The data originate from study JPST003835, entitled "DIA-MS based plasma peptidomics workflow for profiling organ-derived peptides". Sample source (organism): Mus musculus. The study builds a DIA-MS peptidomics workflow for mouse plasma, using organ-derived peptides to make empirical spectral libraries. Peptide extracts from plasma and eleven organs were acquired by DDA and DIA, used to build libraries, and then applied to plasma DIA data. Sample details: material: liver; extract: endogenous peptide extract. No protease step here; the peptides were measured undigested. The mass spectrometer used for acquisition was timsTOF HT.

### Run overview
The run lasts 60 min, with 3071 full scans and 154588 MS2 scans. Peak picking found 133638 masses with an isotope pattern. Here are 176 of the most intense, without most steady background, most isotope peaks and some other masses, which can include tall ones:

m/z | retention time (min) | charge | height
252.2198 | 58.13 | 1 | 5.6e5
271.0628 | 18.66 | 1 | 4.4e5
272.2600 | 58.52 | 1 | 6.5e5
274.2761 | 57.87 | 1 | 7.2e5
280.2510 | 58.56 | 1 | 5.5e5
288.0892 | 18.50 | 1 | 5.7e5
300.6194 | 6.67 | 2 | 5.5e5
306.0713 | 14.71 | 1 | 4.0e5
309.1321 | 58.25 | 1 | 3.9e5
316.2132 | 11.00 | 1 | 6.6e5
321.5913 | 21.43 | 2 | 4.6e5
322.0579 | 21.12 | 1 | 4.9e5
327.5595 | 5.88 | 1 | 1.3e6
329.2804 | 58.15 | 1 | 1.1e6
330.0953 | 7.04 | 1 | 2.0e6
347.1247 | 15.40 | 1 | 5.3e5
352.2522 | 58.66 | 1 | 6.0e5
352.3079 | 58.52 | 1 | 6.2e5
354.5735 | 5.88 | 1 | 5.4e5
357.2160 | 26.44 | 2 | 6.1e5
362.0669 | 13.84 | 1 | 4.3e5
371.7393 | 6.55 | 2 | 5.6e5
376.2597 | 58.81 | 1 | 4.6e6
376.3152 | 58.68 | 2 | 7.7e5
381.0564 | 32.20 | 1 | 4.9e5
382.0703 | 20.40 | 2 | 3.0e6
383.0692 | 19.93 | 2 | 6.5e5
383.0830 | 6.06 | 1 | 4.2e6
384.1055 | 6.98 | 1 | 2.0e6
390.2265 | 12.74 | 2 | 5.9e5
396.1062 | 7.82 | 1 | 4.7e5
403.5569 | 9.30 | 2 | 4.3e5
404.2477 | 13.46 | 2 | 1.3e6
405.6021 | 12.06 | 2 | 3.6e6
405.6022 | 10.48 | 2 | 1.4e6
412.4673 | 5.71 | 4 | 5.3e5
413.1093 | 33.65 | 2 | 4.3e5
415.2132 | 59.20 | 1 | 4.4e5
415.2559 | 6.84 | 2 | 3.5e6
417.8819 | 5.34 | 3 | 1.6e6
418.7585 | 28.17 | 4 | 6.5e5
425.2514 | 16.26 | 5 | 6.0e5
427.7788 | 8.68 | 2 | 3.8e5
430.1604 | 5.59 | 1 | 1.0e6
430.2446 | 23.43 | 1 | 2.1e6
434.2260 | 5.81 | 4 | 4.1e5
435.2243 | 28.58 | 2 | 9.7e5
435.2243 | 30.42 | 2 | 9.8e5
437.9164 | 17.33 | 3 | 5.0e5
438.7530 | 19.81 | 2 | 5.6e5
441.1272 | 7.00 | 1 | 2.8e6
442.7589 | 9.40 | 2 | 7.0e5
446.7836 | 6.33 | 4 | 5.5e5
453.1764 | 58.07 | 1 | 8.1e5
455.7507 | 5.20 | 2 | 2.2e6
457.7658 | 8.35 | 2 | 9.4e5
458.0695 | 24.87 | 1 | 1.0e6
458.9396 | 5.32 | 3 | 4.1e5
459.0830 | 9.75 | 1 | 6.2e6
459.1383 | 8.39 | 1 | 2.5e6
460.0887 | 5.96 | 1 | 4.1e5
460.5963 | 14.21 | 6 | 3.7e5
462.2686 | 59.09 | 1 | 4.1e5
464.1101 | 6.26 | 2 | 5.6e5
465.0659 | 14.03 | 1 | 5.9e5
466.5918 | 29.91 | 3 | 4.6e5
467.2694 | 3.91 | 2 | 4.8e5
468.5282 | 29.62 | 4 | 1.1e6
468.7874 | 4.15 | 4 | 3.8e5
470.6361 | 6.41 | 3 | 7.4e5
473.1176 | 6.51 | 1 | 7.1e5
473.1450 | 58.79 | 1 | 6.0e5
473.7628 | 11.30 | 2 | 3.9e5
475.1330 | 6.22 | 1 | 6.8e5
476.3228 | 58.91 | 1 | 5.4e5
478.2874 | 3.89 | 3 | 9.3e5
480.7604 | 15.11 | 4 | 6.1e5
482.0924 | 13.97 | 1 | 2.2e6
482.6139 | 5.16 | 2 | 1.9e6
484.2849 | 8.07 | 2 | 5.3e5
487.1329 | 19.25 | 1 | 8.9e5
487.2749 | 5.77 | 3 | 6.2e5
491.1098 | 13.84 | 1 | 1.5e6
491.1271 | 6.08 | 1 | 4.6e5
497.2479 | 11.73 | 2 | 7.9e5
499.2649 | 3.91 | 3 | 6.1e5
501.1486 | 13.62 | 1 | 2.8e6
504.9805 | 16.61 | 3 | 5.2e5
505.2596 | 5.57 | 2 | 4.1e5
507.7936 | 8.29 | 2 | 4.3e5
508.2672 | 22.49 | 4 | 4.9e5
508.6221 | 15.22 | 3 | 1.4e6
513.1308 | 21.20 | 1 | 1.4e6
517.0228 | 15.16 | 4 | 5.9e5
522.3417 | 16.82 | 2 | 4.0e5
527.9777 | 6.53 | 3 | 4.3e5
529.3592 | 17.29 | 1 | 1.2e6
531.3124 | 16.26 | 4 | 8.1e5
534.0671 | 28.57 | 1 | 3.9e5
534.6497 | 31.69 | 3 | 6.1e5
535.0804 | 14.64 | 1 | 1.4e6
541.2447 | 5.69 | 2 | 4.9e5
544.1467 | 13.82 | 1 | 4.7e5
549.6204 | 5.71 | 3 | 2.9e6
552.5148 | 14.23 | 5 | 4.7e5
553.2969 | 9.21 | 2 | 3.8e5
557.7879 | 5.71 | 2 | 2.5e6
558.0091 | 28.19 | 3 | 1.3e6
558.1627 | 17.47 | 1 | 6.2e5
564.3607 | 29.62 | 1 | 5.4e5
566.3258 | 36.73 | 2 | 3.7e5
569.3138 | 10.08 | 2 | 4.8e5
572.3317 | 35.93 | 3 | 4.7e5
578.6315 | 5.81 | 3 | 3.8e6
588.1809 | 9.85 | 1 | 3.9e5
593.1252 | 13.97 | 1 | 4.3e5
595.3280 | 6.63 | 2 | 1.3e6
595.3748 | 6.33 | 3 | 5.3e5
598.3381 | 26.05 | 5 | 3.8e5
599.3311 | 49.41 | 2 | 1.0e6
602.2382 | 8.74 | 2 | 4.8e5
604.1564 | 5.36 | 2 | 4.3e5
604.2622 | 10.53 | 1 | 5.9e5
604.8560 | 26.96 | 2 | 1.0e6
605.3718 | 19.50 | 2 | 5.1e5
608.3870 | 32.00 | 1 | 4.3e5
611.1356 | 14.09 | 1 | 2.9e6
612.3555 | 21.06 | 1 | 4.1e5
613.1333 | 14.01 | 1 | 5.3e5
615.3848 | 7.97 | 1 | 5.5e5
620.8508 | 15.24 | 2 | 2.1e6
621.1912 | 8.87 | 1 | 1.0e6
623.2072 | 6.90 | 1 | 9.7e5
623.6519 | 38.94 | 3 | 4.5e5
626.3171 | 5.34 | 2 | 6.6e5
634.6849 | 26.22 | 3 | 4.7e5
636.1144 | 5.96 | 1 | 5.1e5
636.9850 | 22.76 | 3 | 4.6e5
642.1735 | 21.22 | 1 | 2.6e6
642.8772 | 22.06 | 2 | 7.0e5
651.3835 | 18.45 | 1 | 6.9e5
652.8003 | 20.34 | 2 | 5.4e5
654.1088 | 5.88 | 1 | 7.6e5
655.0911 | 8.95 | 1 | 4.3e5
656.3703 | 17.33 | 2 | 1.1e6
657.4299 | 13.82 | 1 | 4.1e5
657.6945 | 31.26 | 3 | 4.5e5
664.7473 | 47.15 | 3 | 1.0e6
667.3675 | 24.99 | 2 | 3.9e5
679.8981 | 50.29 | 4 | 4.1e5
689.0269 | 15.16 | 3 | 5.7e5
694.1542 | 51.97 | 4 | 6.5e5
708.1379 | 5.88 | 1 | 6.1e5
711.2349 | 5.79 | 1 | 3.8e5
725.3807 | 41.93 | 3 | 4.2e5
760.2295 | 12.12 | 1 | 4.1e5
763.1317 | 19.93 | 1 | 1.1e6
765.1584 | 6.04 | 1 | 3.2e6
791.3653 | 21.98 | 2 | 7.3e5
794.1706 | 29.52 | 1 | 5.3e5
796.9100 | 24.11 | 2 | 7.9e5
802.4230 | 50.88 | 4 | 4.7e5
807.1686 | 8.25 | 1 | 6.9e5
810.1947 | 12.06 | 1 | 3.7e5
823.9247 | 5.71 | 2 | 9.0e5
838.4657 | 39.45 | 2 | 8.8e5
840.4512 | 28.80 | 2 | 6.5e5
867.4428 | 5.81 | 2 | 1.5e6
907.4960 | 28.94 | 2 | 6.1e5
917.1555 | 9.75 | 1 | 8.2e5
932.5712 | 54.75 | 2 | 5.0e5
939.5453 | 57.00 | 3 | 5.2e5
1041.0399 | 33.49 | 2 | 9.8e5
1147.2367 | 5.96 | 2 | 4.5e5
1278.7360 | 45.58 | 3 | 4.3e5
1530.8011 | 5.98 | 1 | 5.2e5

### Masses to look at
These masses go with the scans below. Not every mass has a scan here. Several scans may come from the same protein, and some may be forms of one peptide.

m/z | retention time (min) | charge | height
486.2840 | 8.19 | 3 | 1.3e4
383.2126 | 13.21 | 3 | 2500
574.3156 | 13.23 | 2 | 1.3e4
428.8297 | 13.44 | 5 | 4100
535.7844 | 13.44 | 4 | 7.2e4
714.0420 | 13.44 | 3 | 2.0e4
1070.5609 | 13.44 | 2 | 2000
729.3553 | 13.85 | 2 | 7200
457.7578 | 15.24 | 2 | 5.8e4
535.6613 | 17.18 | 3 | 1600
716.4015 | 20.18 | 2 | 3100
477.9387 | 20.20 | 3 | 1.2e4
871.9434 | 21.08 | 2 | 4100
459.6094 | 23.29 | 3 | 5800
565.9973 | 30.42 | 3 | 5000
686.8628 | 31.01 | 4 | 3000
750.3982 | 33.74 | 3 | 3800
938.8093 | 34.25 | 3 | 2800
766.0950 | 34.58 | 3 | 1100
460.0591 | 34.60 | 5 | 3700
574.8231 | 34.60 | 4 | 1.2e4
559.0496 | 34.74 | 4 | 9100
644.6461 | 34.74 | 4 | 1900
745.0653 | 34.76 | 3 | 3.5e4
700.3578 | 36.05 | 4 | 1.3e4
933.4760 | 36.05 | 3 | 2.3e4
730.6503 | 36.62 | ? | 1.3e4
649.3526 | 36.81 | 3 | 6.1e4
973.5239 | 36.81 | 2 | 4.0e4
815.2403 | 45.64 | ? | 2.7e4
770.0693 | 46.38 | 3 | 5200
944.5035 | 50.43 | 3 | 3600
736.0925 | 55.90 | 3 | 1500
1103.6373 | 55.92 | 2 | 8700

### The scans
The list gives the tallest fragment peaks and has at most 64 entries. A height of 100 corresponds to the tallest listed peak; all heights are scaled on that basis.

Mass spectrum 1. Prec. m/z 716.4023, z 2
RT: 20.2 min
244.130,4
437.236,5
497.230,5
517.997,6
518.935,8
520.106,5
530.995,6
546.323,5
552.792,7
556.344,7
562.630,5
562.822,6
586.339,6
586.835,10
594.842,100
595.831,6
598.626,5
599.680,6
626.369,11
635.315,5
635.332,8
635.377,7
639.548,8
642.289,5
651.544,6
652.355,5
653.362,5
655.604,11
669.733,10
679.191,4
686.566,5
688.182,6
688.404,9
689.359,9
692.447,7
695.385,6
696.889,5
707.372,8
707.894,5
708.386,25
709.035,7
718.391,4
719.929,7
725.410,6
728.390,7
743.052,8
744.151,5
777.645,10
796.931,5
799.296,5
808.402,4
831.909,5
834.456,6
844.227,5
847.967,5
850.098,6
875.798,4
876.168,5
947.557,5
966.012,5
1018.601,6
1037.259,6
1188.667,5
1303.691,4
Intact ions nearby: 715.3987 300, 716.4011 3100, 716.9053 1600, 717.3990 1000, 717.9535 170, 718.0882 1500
Top hit: KDPGNEVKLRLY
Confidence: very likely
Fragment assignments:
y10(2+) 594.842
y5 692.447
prec-17(2+) 707.894
y10 1188.667
y9(2+) 546.323
y11(2+) 652.355
y11 1303.691
b2 244.130

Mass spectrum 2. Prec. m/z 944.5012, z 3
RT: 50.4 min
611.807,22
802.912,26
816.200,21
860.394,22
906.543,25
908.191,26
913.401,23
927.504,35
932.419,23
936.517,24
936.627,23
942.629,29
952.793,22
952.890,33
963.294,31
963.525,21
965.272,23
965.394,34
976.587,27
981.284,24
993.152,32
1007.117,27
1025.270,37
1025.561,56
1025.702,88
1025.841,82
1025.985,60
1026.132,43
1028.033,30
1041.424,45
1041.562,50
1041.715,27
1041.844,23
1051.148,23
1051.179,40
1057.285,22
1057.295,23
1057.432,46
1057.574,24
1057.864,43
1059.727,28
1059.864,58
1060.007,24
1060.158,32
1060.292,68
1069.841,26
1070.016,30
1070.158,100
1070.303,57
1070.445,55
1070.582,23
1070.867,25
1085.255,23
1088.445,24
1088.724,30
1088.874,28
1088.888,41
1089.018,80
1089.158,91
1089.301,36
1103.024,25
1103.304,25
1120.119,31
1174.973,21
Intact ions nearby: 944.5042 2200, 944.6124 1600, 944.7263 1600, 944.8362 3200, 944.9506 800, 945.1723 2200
Top hit: not identified

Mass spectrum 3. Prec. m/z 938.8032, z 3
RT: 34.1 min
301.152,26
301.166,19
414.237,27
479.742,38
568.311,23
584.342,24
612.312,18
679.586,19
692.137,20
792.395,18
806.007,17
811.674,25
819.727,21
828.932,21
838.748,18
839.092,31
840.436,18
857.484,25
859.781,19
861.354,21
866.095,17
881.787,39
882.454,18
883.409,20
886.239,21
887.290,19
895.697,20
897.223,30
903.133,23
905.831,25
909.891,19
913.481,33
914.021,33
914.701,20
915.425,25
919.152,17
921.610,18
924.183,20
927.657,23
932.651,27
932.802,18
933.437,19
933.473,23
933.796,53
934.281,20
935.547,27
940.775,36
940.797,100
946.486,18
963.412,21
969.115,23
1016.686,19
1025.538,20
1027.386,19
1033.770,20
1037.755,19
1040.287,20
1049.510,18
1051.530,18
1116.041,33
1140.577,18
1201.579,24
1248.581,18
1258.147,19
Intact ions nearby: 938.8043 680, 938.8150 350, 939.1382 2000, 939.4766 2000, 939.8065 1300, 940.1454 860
Top hit: ATQIGIEWNM[+15.9949]SPVGRVTPKEWRDQ
Confidence: toss-up
Fragment assignments:
y7(2+) 479.742
y18(2+) 1116.041
b4 414.237
b3 301.152
b6 584.342
y9-18 1140.577
prec-18(3+) 932.802

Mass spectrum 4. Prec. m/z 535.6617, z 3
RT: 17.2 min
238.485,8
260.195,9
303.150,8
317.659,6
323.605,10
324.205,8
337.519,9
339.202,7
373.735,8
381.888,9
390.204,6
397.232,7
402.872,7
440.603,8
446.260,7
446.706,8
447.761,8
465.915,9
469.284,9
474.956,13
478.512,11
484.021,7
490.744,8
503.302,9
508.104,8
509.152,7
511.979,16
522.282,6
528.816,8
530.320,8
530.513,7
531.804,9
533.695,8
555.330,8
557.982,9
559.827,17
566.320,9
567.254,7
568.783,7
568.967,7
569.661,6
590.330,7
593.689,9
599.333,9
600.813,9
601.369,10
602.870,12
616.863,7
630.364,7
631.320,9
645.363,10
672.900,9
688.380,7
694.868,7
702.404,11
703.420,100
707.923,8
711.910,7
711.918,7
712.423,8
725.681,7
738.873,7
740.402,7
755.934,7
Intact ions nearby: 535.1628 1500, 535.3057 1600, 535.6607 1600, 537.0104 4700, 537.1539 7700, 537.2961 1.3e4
Top hit: AKGIRHEVININLK
Confidence: very likely
Fragment assignments:
y12(2+) 703.420
b10(2+) 559.827
y13(3+) 511.979
y5 601.369
y2 260.195
y9-17(2+) 531.804
y12(3+) 469.284
b8(2+) 446.260
RHEV internal 522.282

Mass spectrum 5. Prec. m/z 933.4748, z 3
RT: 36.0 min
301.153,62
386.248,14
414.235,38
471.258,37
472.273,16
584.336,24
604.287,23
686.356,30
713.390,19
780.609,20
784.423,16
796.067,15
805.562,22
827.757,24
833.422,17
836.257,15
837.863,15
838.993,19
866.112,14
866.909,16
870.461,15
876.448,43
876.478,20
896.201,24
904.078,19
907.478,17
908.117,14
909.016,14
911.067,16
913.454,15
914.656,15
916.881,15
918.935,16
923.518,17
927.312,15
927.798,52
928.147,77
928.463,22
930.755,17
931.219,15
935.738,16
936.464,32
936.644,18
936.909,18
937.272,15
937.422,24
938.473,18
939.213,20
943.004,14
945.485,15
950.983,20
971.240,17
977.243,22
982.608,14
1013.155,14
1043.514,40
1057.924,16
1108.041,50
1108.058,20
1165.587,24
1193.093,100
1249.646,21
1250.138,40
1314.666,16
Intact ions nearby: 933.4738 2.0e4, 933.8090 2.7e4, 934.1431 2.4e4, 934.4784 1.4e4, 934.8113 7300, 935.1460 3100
Top hit: ATQIGIEWNMSPVGRVTPKEWRDQ
Confidence: very likely
Fragment assignments:
y20(2+) 1193.093
b3 301.153
prec-17(3+) 927.798
y18(2+) 1108.041
y21(2+) M+1 1250.138
y17(2+) 1043.514
b4 414.235
b5 471.258
y11(2+) 686.356
b6 584.336
y4 604.287
y21(2+) 1249.646
b7 713.390
y21(3+) 833.422
y10 1314.666
y13(2+) 784.423
b16(2+) 870.461

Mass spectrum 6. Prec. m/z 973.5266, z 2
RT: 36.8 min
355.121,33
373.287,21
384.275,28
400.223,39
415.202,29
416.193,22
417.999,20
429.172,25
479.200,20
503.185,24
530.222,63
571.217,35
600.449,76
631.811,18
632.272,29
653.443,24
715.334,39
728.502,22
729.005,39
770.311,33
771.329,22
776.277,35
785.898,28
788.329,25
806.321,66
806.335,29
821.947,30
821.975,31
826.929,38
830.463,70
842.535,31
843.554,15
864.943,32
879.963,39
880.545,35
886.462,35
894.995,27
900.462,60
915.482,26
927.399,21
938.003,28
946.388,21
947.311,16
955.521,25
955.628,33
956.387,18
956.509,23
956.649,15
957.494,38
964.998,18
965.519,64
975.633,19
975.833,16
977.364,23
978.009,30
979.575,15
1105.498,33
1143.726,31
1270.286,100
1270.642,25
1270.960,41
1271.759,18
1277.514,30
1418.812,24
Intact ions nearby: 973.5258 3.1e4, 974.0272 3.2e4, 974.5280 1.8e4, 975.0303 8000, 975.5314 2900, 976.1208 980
Top hit: ASQQDFENALNQVKLLK
Confidence: near certain
Fragment assignments:
y5 600.449
y14(2+) 830.463
b5 530.222
b16(2+) 900.462
y8 955.628
y7 842.535
y14-17(2+) 821.947
b4 415.202
b7 806.335
y16(2+) 938.003
b7-18 788.329
y6 728.502
y3 373.287
prec-17(2+) 964.998

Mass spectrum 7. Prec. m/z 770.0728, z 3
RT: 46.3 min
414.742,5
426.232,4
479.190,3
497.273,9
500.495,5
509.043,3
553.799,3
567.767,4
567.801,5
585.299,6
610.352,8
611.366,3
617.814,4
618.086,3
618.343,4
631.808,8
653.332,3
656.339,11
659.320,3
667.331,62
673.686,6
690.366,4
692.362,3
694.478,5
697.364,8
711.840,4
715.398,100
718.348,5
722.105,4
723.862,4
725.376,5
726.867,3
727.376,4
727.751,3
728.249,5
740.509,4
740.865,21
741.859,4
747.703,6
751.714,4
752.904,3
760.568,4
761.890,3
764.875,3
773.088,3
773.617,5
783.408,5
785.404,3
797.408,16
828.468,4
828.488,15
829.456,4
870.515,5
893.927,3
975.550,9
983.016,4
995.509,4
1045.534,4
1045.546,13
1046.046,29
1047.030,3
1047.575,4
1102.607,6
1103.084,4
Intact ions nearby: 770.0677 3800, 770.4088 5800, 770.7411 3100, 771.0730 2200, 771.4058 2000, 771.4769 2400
Top hit: SQQQLAKYWEAFLPEAKAIS
Confidence: very likely
Fragment assignments:
y7 715.398
b11(2+) 667.331
b12(2+) 740.865
b13(2+) 797.408
y8 828.488
b6 656.339
y9 975.550
PEAKA internal 497.273
PEAKAI internal 610.352
b10(2+) 631.808
b5 585.299
y8(2+) 414.742
PEAK internal 426.232
b18(2+) 1045.534
y6 618.343
y17(2+) 983.016
YWE internal 479.190

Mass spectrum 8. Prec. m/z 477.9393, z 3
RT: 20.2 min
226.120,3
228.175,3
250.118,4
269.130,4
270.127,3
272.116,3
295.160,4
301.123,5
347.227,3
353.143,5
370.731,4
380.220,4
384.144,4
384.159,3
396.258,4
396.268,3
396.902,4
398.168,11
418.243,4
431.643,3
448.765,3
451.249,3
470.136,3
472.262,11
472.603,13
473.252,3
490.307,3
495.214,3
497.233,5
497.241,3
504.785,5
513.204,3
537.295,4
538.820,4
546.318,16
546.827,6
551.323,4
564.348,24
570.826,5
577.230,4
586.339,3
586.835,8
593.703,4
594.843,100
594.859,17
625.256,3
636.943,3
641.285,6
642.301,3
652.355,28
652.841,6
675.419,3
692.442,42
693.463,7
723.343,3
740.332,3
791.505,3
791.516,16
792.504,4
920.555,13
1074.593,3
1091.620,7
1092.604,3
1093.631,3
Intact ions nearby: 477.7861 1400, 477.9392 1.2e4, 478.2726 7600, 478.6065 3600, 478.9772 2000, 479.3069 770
Same neutral mass as scan 1, in a different charge state and at about the same time. Shared peaks include scan 1's y5, y9(2+), y10(2+) and y11(2+).
Top hit: KDPGNEVKLRLY
Confidence: near certain
Fragment assignments:
y10(2+) 594.843
y5 692.442
y11(2+) 652.355
y4 564.348
y9(2+) 546.318
y6 791.516
y7 920.555
PGNE internal 398.168
prec-17(3+) 472.262
y9 1091.620
b6 641.285
PGNEV internal 497.233
y6(2+) 396.258
y2 295.160
b5-17 495.214
b7-17 723.343
b2-18 226.120
y5-17 675.419
y9-17 1074.593

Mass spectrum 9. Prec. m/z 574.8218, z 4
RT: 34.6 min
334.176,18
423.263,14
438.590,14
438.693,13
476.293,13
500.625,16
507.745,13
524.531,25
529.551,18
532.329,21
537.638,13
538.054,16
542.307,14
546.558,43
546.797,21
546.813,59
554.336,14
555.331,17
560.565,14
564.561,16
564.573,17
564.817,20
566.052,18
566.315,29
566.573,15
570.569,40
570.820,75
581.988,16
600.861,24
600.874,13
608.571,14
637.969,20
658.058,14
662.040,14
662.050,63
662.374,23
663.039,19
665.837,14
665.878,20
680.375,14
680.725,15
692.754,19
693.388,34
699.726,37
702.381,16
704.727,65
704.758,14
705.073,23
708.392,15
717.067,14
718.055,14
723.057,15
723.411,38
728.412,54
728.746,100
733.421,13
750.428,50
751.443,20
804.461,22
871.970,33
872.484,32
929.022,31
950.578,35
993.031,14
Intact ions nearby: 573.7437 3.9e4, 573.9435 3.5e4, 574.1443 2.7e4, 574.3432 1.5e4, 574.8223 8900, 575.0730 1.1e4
Top hit: [+42.0106]-AAQKINEGLEHLAKAEKYLK
Confidence: near certain
Fragment assignments:
y19(3+) M+1 728.746
prec-17(4+) M+1 570.820
y18(3+) 704.727
y17(3+) 662.050
y19(4+) M+1 546.813
y19(3+) 728.412
y13(2+) 750.428
y19(4+) 546.558
prec-17(4+) 570.569
y8 950.578
y15(2+) 871.970
y10(2+) 600.861
y5-18 662.374
y9(2+) 532.329
y6 751.443
y13(3+) 500.625
y3 423.263
b5 554.336
y6-18 733.421

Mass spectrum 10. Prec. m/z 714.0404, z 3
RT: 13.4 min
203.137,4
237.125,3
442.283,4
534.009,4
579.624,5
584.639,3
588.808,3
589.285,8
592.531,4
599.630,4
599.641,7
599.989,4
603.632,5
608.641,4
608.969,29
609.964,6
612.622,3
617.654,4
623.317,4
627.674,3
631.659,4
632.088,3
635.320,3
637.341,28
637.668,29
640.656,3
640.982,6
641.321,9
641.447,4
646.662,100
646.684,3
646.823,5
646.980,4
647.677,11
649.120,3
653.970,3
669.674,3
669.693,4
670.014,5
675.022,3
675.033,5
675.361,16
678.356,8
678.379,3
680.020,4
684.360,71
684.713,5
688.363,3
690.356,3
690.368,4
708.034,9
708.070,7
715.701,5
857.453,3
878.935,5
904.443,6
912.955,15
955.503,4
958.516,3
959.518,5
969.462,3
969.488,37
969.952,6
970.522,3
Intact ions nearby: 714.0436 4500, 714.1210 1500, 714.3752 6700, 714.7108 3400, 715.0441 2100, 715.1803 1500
Top hit: SHQKRAPSFHDKYGNAILA
Confidence: very likely
Fragment assignments:
b17(2+) 969.488
b5 637.341
b16(2+) 912.955
prec-18(3+) 708.034
b16-17(2+) 904.443
b6-18 690.368
y2 203.137
y17(2+) 958.516
b10(2+) 588.808

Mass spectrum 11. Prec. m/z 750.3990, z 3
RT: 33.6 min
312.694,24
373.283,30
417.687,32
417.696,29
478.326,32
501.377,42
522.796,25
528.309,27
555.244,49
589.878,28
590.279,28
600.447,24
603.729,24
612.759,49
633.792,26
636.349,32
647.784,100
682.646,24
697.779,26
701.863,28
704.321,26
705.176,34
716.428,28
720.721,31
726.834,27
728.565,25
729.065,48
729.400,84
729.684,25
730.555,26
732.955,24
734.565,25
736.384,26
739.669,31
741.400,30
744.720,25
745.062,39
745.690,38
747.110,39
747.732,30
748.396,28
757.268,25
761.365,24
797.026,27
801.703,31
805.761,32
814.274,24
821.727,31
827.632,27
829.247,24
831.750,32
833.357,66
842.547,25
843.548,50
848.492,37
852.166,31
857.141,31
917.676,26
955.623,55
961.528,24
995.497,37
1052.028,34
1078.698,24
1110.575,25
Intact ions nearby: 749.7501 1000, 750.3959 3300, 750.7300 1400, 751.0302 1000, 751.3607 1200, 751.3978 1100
Relative to scan 6, the neutral mass is about 303.14 Da heavier. The peaks in common include scan 6's y3, y5, y7 and y8. Shifted by that mass, divided by the ion's charge: that scan's b5 to 833.357 (b7 here), b16(2+) to 1052.028 (b18(2+) here).
Top hit: M[+15.9949]RASQQDFENALNQVKLLK
Confidence: near certain
Fragment assignments:
b11(2+) 647.784
prec-64(3+) M+1 729.400
b7 833.357
y8 955.623
b9(2+) 555.244
prec-64(3+) 729.065
y4 501.377
b17(2+) 995.497
b18(2+) 1052.028
y8(2+) 478.326
y3 373.283
b5 590.279
b12(2+) 704.321
y7 842.547
prec-17(3+) 744.720
y5 600.447

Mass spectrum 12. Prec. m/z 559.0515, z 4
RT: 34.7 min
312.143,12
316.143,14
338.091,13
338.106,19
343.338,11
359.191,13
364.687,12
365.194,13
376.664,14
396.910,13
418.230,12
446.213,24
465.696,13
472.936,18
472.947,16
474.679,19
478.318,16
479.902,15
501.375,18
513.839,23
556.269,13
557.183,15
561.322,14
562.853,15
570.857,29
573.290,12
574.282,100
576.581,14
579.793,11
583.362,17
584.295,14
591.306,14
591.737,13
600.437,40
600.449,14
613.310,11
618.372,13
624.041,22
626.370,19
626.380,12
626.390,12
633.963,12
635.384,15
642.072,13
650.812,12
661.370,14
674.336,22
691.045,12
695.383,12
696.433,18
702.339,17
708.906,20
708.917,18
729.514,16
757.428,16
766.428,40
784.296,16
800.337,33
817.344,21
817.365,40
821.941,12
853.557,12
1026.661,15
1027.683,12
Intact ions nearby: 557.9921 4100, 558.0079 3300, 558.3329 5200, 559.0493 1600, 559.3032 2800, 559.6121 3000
Against scan 11, this peptide measures about 16.00 Da lighter. The peaks in common include scan 11's y4, y5 and y8(2+). Moved by the same mass: that scan's b5 to 574.282, b7 to 817.365.
Top hit: MRASQQDFENALNQVKLLK
Confidence: near certain
Fragment assignments:
b5 574.282
y13(2+) 766.428
b7 817.365
b7-17 800.337
y10(2+) 570.857
b4 446.213
y9(2+) 513.839
y11-18(2+) 626.370
y4 501.375
y12(2+) 708.917
b6 702.339
y8(2+) 478.318
y13-18(2+) 757.428
y12(3+) 472.947
y11(2+) 635.384
y9 1026.661
y5 600.449
b3 359.191
b5-18 556.269
y14-17(2+) 821.941

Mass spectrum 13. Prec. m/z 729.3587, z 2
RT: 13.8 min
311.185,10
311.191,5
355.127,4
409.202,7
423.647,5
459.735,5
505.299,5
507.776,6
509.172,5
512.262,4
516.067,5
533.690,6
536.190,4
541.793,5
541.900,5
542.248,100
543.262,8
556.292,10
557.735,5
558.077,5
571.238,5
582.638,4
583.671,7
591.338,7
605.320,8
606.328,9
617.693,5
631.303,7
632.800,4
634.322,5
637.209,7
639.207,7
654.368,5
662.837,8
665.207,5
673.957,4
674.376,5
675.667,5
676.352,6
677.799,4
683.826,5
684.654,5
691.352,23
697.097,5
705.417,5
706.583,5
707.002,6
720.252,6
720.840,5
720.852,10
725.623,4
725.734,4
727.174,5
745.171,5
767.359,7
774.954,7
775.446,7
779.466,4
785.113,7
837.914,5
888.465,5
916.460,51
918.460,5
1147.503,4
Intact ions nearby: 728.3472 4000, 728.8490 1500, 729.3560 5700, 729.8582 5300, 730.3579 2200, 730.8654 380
Top hit: PGRPGPEPQPPVDD
Confidence: very likely
Fragment assignments:
y5 542.248
b9 916.460
b7 691.352
b3 311.185
b12(2+) 605.320
b13(2+) 662.837
y7 767.359
a9 888.465
prec-17(2+) 720.840
PQPPVD internal 634.322

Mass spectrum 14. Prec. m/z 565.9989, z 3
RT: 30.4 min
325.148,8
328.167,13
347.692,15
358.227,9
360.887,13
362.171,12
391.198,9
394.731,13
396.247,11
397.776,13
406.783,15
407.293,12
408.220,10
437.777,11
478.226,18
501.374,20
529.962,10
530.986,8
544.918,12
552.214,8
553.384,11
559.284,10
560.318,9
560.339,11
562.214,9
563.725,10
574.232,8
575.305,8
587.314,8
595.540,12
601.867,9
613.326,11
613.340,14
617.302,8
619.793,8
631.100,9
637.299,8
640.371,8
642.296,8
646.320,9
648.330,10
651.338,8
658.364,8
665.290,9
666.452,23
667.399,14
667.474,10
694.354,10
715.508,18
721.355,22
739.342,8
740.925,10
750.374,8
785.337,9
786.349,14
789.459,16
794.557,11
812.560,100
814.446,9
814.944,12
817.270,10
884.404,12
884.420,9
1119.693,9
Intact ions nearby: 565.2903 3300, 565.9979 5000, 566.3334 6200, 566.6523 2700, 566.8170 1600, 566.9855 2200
Top hit: SKFDVSGYPTIKILK
Confidence: near certain
Fragment assignments:
y7 812.560
PTIKIL internal 666.452
b7 721.355
y4 501.374
y6 715.508
b4 478.226
y7(2+) 406.783
y12(2+) 667.399
y7-18(2+) 397.776
FDV internal 362.171
y10(2+) 560.339
y7-18 794.557
y13(2+) 740.925
b5-18 559.284
y10 1119.693
b6-18 646.320
b8 884.420
prec-17(3+) 560.318
KFD internal 391.198

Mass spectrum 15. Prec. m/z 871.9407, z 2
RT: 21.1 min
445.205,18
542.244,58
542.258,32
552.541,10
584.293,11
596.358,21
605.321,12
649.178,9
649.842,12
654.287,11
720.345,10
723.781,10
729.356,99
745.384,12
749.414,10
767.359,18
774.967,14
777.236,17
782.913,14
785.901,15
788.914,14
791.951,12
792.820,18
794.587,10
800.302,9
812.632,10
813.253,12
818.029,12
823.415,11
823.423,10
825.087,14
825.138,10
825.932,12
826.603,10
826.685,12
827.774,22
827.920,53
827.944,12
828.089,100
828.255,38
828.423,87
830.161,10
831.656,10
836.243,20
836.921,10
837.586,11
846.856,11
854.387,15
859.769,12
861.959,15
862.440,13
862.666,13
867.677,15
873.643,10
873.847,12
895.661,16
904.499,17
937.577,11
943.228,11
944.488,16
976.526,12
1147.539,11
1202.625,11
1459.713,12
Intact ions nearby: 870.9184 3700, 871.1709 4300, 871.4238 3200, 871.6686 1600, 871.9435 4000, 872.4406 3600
Against scan 13, this peptide measures about 285.16 Da heavier. Recurring here: that scan's y5 and y7. Shifted by that mass: scan 13's b3 to 596.358 (b6 here), b7 to 976.526 (b10 here).
Top hit: ATLPGRPGPEPQPPVDD
Confidence: very likely
Fragment assignments:
y14(2+) 729.356
y5 542.244
y16-17(2+) 827.920
b6 596.358
y7 767.359
y15(2+) 785.901
b10 976.526
b13(2+) 649.842
y11 1147.539
y14-18(2+) 720.345

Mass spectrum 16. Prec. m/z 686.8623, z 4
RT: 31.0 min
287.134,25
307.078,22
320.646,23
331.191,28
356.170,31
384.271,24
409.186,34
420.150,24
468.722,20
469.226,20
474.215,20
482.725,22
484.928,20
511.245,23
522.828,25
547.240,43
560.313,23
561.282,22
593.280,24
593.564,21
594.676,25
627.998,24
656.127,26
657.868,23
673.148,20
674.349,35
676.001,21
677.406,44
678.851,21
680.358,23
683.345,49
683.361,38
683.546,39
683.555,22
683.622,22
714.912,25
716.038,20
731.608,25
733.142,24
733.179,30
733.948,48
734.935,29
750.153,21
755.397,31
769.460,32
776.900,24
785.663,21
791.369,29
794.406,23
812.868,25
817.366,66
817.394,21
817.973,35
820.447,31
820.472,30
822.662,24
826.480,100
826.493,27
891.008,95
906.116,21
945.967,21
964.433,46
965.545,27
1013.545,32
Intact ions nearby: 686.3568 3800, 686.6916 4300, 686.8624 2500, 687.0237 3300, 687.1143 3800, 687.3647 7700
Against scan 12, this peptide measures about 511.24 Da heavier. Shared peaks include scan 12's b7. Shifted by that mass, divided by the ion's charge: scan 12's y8(2+) to 733.948 (y13(2+) here), y9(2+) to 769.460 (y14(2+) here), y10(2+) to 826.480 (y15(2+) here), y11(2+) to 891.008 (y16(2+) here).
Top hit: MRASQQDFENALNQVKLLKKDPGN
Confidence: very likely
Fragment assignments:
y15(2+) 826.480
y16(2+) 891.008
b7 817.366
y13(2+) 733.948
b8 964.433
y12(2+) 677.406
b9(2+) 547.240
y15-17(2+) 817.973
b7(2+) 409.186
y14(2+) 769.460
y18-17(2+) 1013.545
a3 331.191
y3 287.134
b8(2+) 482.725

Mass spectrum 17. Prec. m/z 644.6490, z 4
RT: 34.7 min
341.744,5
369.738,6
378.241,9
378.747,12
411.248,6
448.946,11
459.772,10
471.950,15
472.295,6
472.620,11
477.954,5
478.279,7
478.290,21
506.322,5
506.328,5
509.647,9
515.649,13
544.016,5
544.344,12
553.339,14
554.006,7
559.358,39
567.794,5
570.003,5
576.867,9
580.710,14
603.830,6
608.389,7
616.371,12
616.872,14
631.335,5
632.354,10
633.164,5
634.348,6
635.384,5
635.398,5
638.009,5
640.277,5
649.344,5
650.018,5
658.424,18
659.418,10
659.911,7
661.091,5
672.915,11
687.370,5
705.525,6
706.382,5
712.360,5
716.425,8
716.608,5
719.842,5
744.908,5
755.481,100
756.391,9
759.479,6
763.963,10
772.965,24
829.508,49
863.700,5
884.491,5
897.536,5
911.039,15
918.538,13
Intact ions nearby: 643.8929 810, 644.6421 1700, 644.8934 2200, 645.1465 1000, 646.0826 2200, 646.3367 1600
Top hit: TRKLPIKGAEHLSLLYPVAVRTL
Confidence: very likely
Fragment assignments:
y7 755.481
b15(2+) 829.508
y5 559.358
b14(2+) 772.965
y6 658.424
b16(2+) 911.039
b15(3+) 553.339
b11(2+) M+1 616.872
y8 918.538
b14(3+) 515.649
b11(2+) 616.371
b12(2+) 672.915
b12(3+) 448.946
y8(2+) 459.772
b14-18(2+) 763.963
y7(2+) 378.241
b13(2+) 716.425
b11(3+) 411.248
b13(3+) 477.954

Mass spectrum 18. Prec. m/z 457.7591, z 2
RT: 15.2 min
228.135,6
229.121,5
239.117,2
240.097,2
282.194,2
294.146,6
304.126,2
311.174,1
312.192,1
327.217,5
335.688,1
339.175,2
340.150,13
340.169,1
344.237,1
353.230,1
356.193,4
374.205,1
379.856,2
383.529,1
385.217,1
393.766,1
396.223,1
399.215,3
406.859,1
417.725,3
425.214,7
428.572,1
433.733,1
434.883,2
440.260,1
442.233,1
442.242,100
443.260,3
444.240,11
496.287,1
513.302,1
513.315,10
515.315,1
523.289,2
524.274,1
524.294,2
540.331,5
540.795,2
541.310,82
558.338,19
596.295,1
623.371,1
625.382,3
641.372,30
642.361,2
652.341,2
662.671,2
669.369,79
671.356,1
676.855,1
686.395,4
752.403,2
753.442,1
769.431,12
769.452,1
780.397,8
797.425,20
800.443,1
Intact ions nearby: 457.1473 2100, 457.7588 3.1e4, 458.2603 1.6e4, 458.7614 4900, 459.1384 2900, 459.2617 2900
Top hit: RGIDVQQV
Confidence: very likely
Fragment assignments:
b4 442.242
b5 541.310
b6 669.369
a6 641.372
b7 797.425
a7 769.431
a5 513.315
b7-17 780.397
b4-17 425.214
y2-18 228.135
y2-17 229.121
b3 327.217
y3-18 356.193
b7(2+) 399.215
b5-18 523.289
b6-17 652.341
y3 374.205
b5-17 524.274

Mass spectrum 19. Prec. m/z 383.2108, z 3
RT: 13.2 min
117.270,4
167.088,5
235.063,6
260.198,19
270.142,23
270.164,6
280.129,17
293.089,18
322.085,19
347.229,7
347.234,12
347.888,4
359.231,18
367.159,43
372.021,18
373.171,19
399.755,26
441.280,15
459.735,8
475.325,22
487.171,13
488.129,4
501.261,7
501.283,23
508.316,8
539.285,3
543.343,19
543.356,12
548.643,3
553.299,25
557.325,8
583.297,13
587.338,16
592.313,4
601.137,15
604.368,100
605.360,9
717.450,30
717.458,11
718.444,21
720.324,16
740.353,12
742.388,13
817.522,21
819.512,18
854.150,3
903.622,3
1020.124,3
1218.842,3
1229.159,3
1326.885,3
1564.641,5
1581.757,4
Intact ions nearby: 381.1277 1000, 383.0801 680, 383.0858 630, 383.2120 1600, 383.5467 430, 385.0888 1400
Top hit: EDSVIEKSLK
Confidence: near certain
Fragment assignments:
y5 604.368
y6 717.450
y7-18(2+) 399.755
y9-17(2+) 501.283
y4 475.325
y2 260.198
y6(2+) 359.231
y5-17 587.338
b9(2+) 501.261
y3 347.229

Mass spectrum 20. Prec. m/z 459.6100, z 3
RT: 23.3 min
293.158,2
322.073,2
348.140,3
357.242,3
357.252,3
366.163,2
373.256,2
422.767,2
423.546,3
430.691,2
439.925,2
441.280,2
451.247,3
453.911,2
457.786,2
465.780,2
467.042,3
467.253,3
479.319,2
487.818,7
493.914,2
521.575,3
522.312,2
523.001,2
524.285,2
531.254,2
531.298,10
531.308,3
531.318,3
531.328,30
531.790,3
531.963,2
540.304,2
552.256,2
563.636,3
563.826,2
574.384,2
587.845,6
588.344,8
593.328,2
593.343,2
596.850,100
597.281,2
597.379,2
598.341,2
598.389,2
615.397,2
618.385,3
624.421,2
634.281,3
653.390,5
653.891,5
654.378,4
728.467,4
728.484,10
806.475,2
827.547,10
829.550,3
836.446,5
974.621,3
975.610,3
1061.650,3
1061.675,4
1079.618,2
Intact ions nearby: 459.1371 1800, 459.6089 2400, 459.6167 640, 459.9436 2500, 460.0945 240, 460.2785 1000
Top hit: AIMSFVSRKPKL
Confidence: near certain
Fragment assignments:
y10(2+) 596.850
y9(2+) 531.328
y7 827.547
y6 728.484
y10-17(2+) 588.344
y8(2+) 487.818
y10-18(2+) 587.845
y11(2+) M+1 653.891
y11(2+) 653.390
y3 357.252
y8 974.621
y9 1061.650
y5-17 624.421

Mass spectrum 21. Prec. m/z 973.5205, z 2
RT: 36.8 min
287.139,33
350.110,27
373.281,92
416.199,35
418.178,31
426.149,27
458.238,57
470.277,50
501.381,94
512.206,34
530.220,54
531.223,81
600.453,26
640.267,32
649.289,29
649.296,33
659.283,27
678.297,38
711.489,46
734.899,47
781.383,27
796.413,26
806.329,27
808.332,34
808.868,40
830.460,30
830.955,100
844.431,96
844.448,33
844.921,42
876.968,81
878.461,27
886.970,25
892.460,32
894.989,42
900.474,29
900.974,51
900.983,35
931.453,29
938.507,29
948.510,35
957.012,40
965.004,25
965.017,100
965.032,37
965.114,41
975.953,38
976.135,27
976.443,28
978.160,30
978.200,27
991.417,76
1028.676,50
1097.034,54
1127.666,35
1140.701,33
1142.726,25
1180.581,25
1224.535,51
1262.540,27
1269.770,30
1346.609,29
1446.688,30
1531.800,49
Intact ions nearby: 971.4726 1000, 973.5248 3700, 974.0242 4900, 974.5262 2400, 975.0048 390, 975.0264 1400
Same precursor as scan 6 and at about the same time. The peaks in common include that scan's b5, b7, b16(2+), y3, y5 and y14(2+).
Top hit: ASQQDFENALNQVKLLK
Confidence: near certain
Fragment assignments:
y4 501.381
y3 373.281
b9 991.417
b5 530.220
b16(2+) M+1 900.974
NQVK internal 470.277
y6-17 711.489
b16(2+) M+1 900.983
b5-18 512.206
b3 287.139
y10 1140.701
y14(2+) 830.460
y11 1269.770
b16(2+) 900.474
b12 1346.609
b6-18 659.283
b7 806.329
y5 600.453
prec-17(2+) 965.004

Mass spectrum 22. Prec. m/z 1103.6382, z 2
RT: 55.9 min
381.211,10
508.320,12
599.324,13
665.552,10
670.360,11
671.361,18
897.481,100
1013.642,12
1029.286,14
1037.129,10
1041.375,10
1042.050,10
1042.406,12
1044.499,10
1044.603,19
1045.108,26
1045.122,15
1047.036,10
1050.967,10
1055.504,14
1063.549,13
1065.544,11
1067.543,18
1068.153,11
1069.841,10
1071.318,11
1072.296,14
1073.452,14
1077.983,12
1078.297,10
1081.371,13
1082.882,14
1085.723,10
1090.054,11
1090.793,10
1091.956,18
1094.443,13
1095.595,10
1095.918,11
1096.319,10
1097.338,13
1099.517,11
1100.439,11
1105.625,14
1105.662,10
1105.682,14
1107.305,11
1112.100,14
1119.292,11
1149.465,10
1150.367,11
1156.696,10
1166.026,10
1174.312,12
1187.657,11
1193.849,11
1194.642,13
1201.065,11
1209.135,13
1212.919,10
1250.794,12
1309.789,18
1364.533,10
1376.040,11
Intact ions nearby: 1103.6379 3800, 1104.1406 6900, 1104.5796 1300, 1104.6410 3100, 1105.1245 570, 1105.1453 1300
Top hit: APPSVFAQVPQAPPVLVFKLT
Confidence: very likely
Fragment assignments:
b9 897.481
y12 1309.789
b6 599.324
y4 508.320
y9 1013.642
b7 670.360

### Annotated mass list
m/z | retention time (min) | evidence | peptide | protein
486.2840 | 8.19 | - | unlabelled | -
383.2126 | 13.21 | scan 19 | EDSVIEKSLK | Letm1
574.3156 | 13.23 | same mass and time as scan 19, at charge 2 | EDSVIEKSLK | Letm1
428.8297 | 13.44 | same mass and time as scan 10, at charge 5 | SHQKRAPSFHDKYGNAILA | Cox7b
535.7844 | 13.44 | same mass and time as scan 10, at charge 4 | SHQKRAPSFHDKYGNAILA | Cox7b
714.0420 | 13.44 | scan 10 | SHQKRAPSFHDKYGNAILA | Cox7b
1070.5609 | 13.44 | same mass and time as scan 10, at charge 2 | SHQKRAPSFHDKYGNAILA | Cox7b
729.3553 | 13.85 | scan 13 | PGRPGPEPQPPVDD | Letm1
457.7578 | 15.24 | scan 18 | RGIDVQQV | -
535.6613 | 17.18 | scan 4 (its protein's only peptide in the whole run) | AKGIRHEVININLK | Gsto1 (or a close relative) (rests on one peptide)
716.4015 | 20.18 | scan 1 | KDPGNEVKLRLY | Eci2
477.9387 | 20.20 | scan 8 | KDPGNEVKLRLY | Eci2
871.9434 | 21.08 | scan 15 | ATLPGRPGPEPQPPVDD | Letm1
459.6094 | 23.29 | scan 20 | AIMSFVSRKPKL | Eci2
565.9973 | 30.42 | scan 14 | SKFDVSGYPTIKILK | Pdia4
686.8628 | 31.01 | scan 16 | MRASQQDFENALNQVKLLKKDPGN | Eci2
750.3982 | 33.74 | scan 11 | M[+15.9949]RASQQDFENALNQVKLLK | Eci2
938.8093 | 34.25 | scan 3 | ATQIGIEWNM[+15.9949]SPVGRVTPKEWRDQ (uncertain) | Cox7b, if the peptide is right
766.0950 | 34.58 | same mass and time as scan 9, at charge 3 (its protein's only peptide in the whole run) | [+42.0106]-AAQKINEGLEHLAKAEKYLK | Napg (rests on one peptide)
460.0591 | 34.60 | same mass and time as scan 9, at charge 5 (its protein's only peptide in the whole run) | [+42.0106]-AAQKINEGLEHLAKAEKYLK | Napg (rests on one peptide)
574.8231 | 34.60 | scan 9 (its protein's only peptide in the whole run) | [+42.0106]-AAQKINEGLEHLAKAEKYLK | Napg (rests on one peptide)
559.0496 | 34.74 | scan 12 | MRASQQDFENALNQVKLLK | Eci2
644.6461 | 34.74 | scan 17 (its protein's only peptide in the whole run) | TRKLPIKGAEHLSLLYPVAVRTL | Shb (rests on one peptide)
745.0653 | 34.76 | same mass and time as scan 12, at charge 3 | MRASQQDFENALNQVKLLK | Eci2
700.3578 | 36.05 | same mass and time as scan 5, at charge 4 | ATQIGIEWNMSPVGRVTPKEWRDQ | Cox7b
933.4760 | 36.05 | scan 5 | ATQIGIEWNMSPVGRVTPKEWRDQ | Cox7b
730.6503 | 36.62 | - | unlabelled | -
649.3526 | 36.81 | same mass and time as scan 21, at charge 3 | ASQQDFENALNQVKLLK | Eci2
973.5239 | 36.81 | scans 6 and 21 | ASQQDFENALNQVKLLK | Eci2
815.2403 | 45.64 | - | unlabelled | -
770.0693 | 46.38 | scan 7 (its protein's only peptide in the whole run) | SQQQLAKYWEAFLPEAKAIS | Snx1 (rests on one peptide)
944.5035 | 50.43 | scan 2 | unlabelled | -
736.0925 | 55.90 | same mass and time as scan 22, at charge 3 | APPSVFAQVPQAPPVLVFKLT | Got1
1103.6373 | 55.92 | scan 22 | APPSVFAQVPQAPPVLVFKLT | Got1

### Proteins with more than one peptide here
- Scans 1, 6, 8, 11, 12, 16, 20 and 21: 5 peptides of Enoyl-CoA delta isomerase 2 (Eci2, Q9WUR2). These scans cover residues 34-64 and 380-391 of its 391 residues.
- Scans 5 and 10: 2 peptides of Cytochrome c oxidase subunit 7B, mitochondrial (Cox7b, P56393). These scans cover residues 25-43 and 57-80 of its 80 residues. Scan 3 may belong here too.
- Scans 13, 15 and 19: 3 peptides of Mitochondrial proton/calcium exchanger protein (Letm1, Q9Z2I0). These scans cover residues 115-124 and 500-516 of its 738 residues.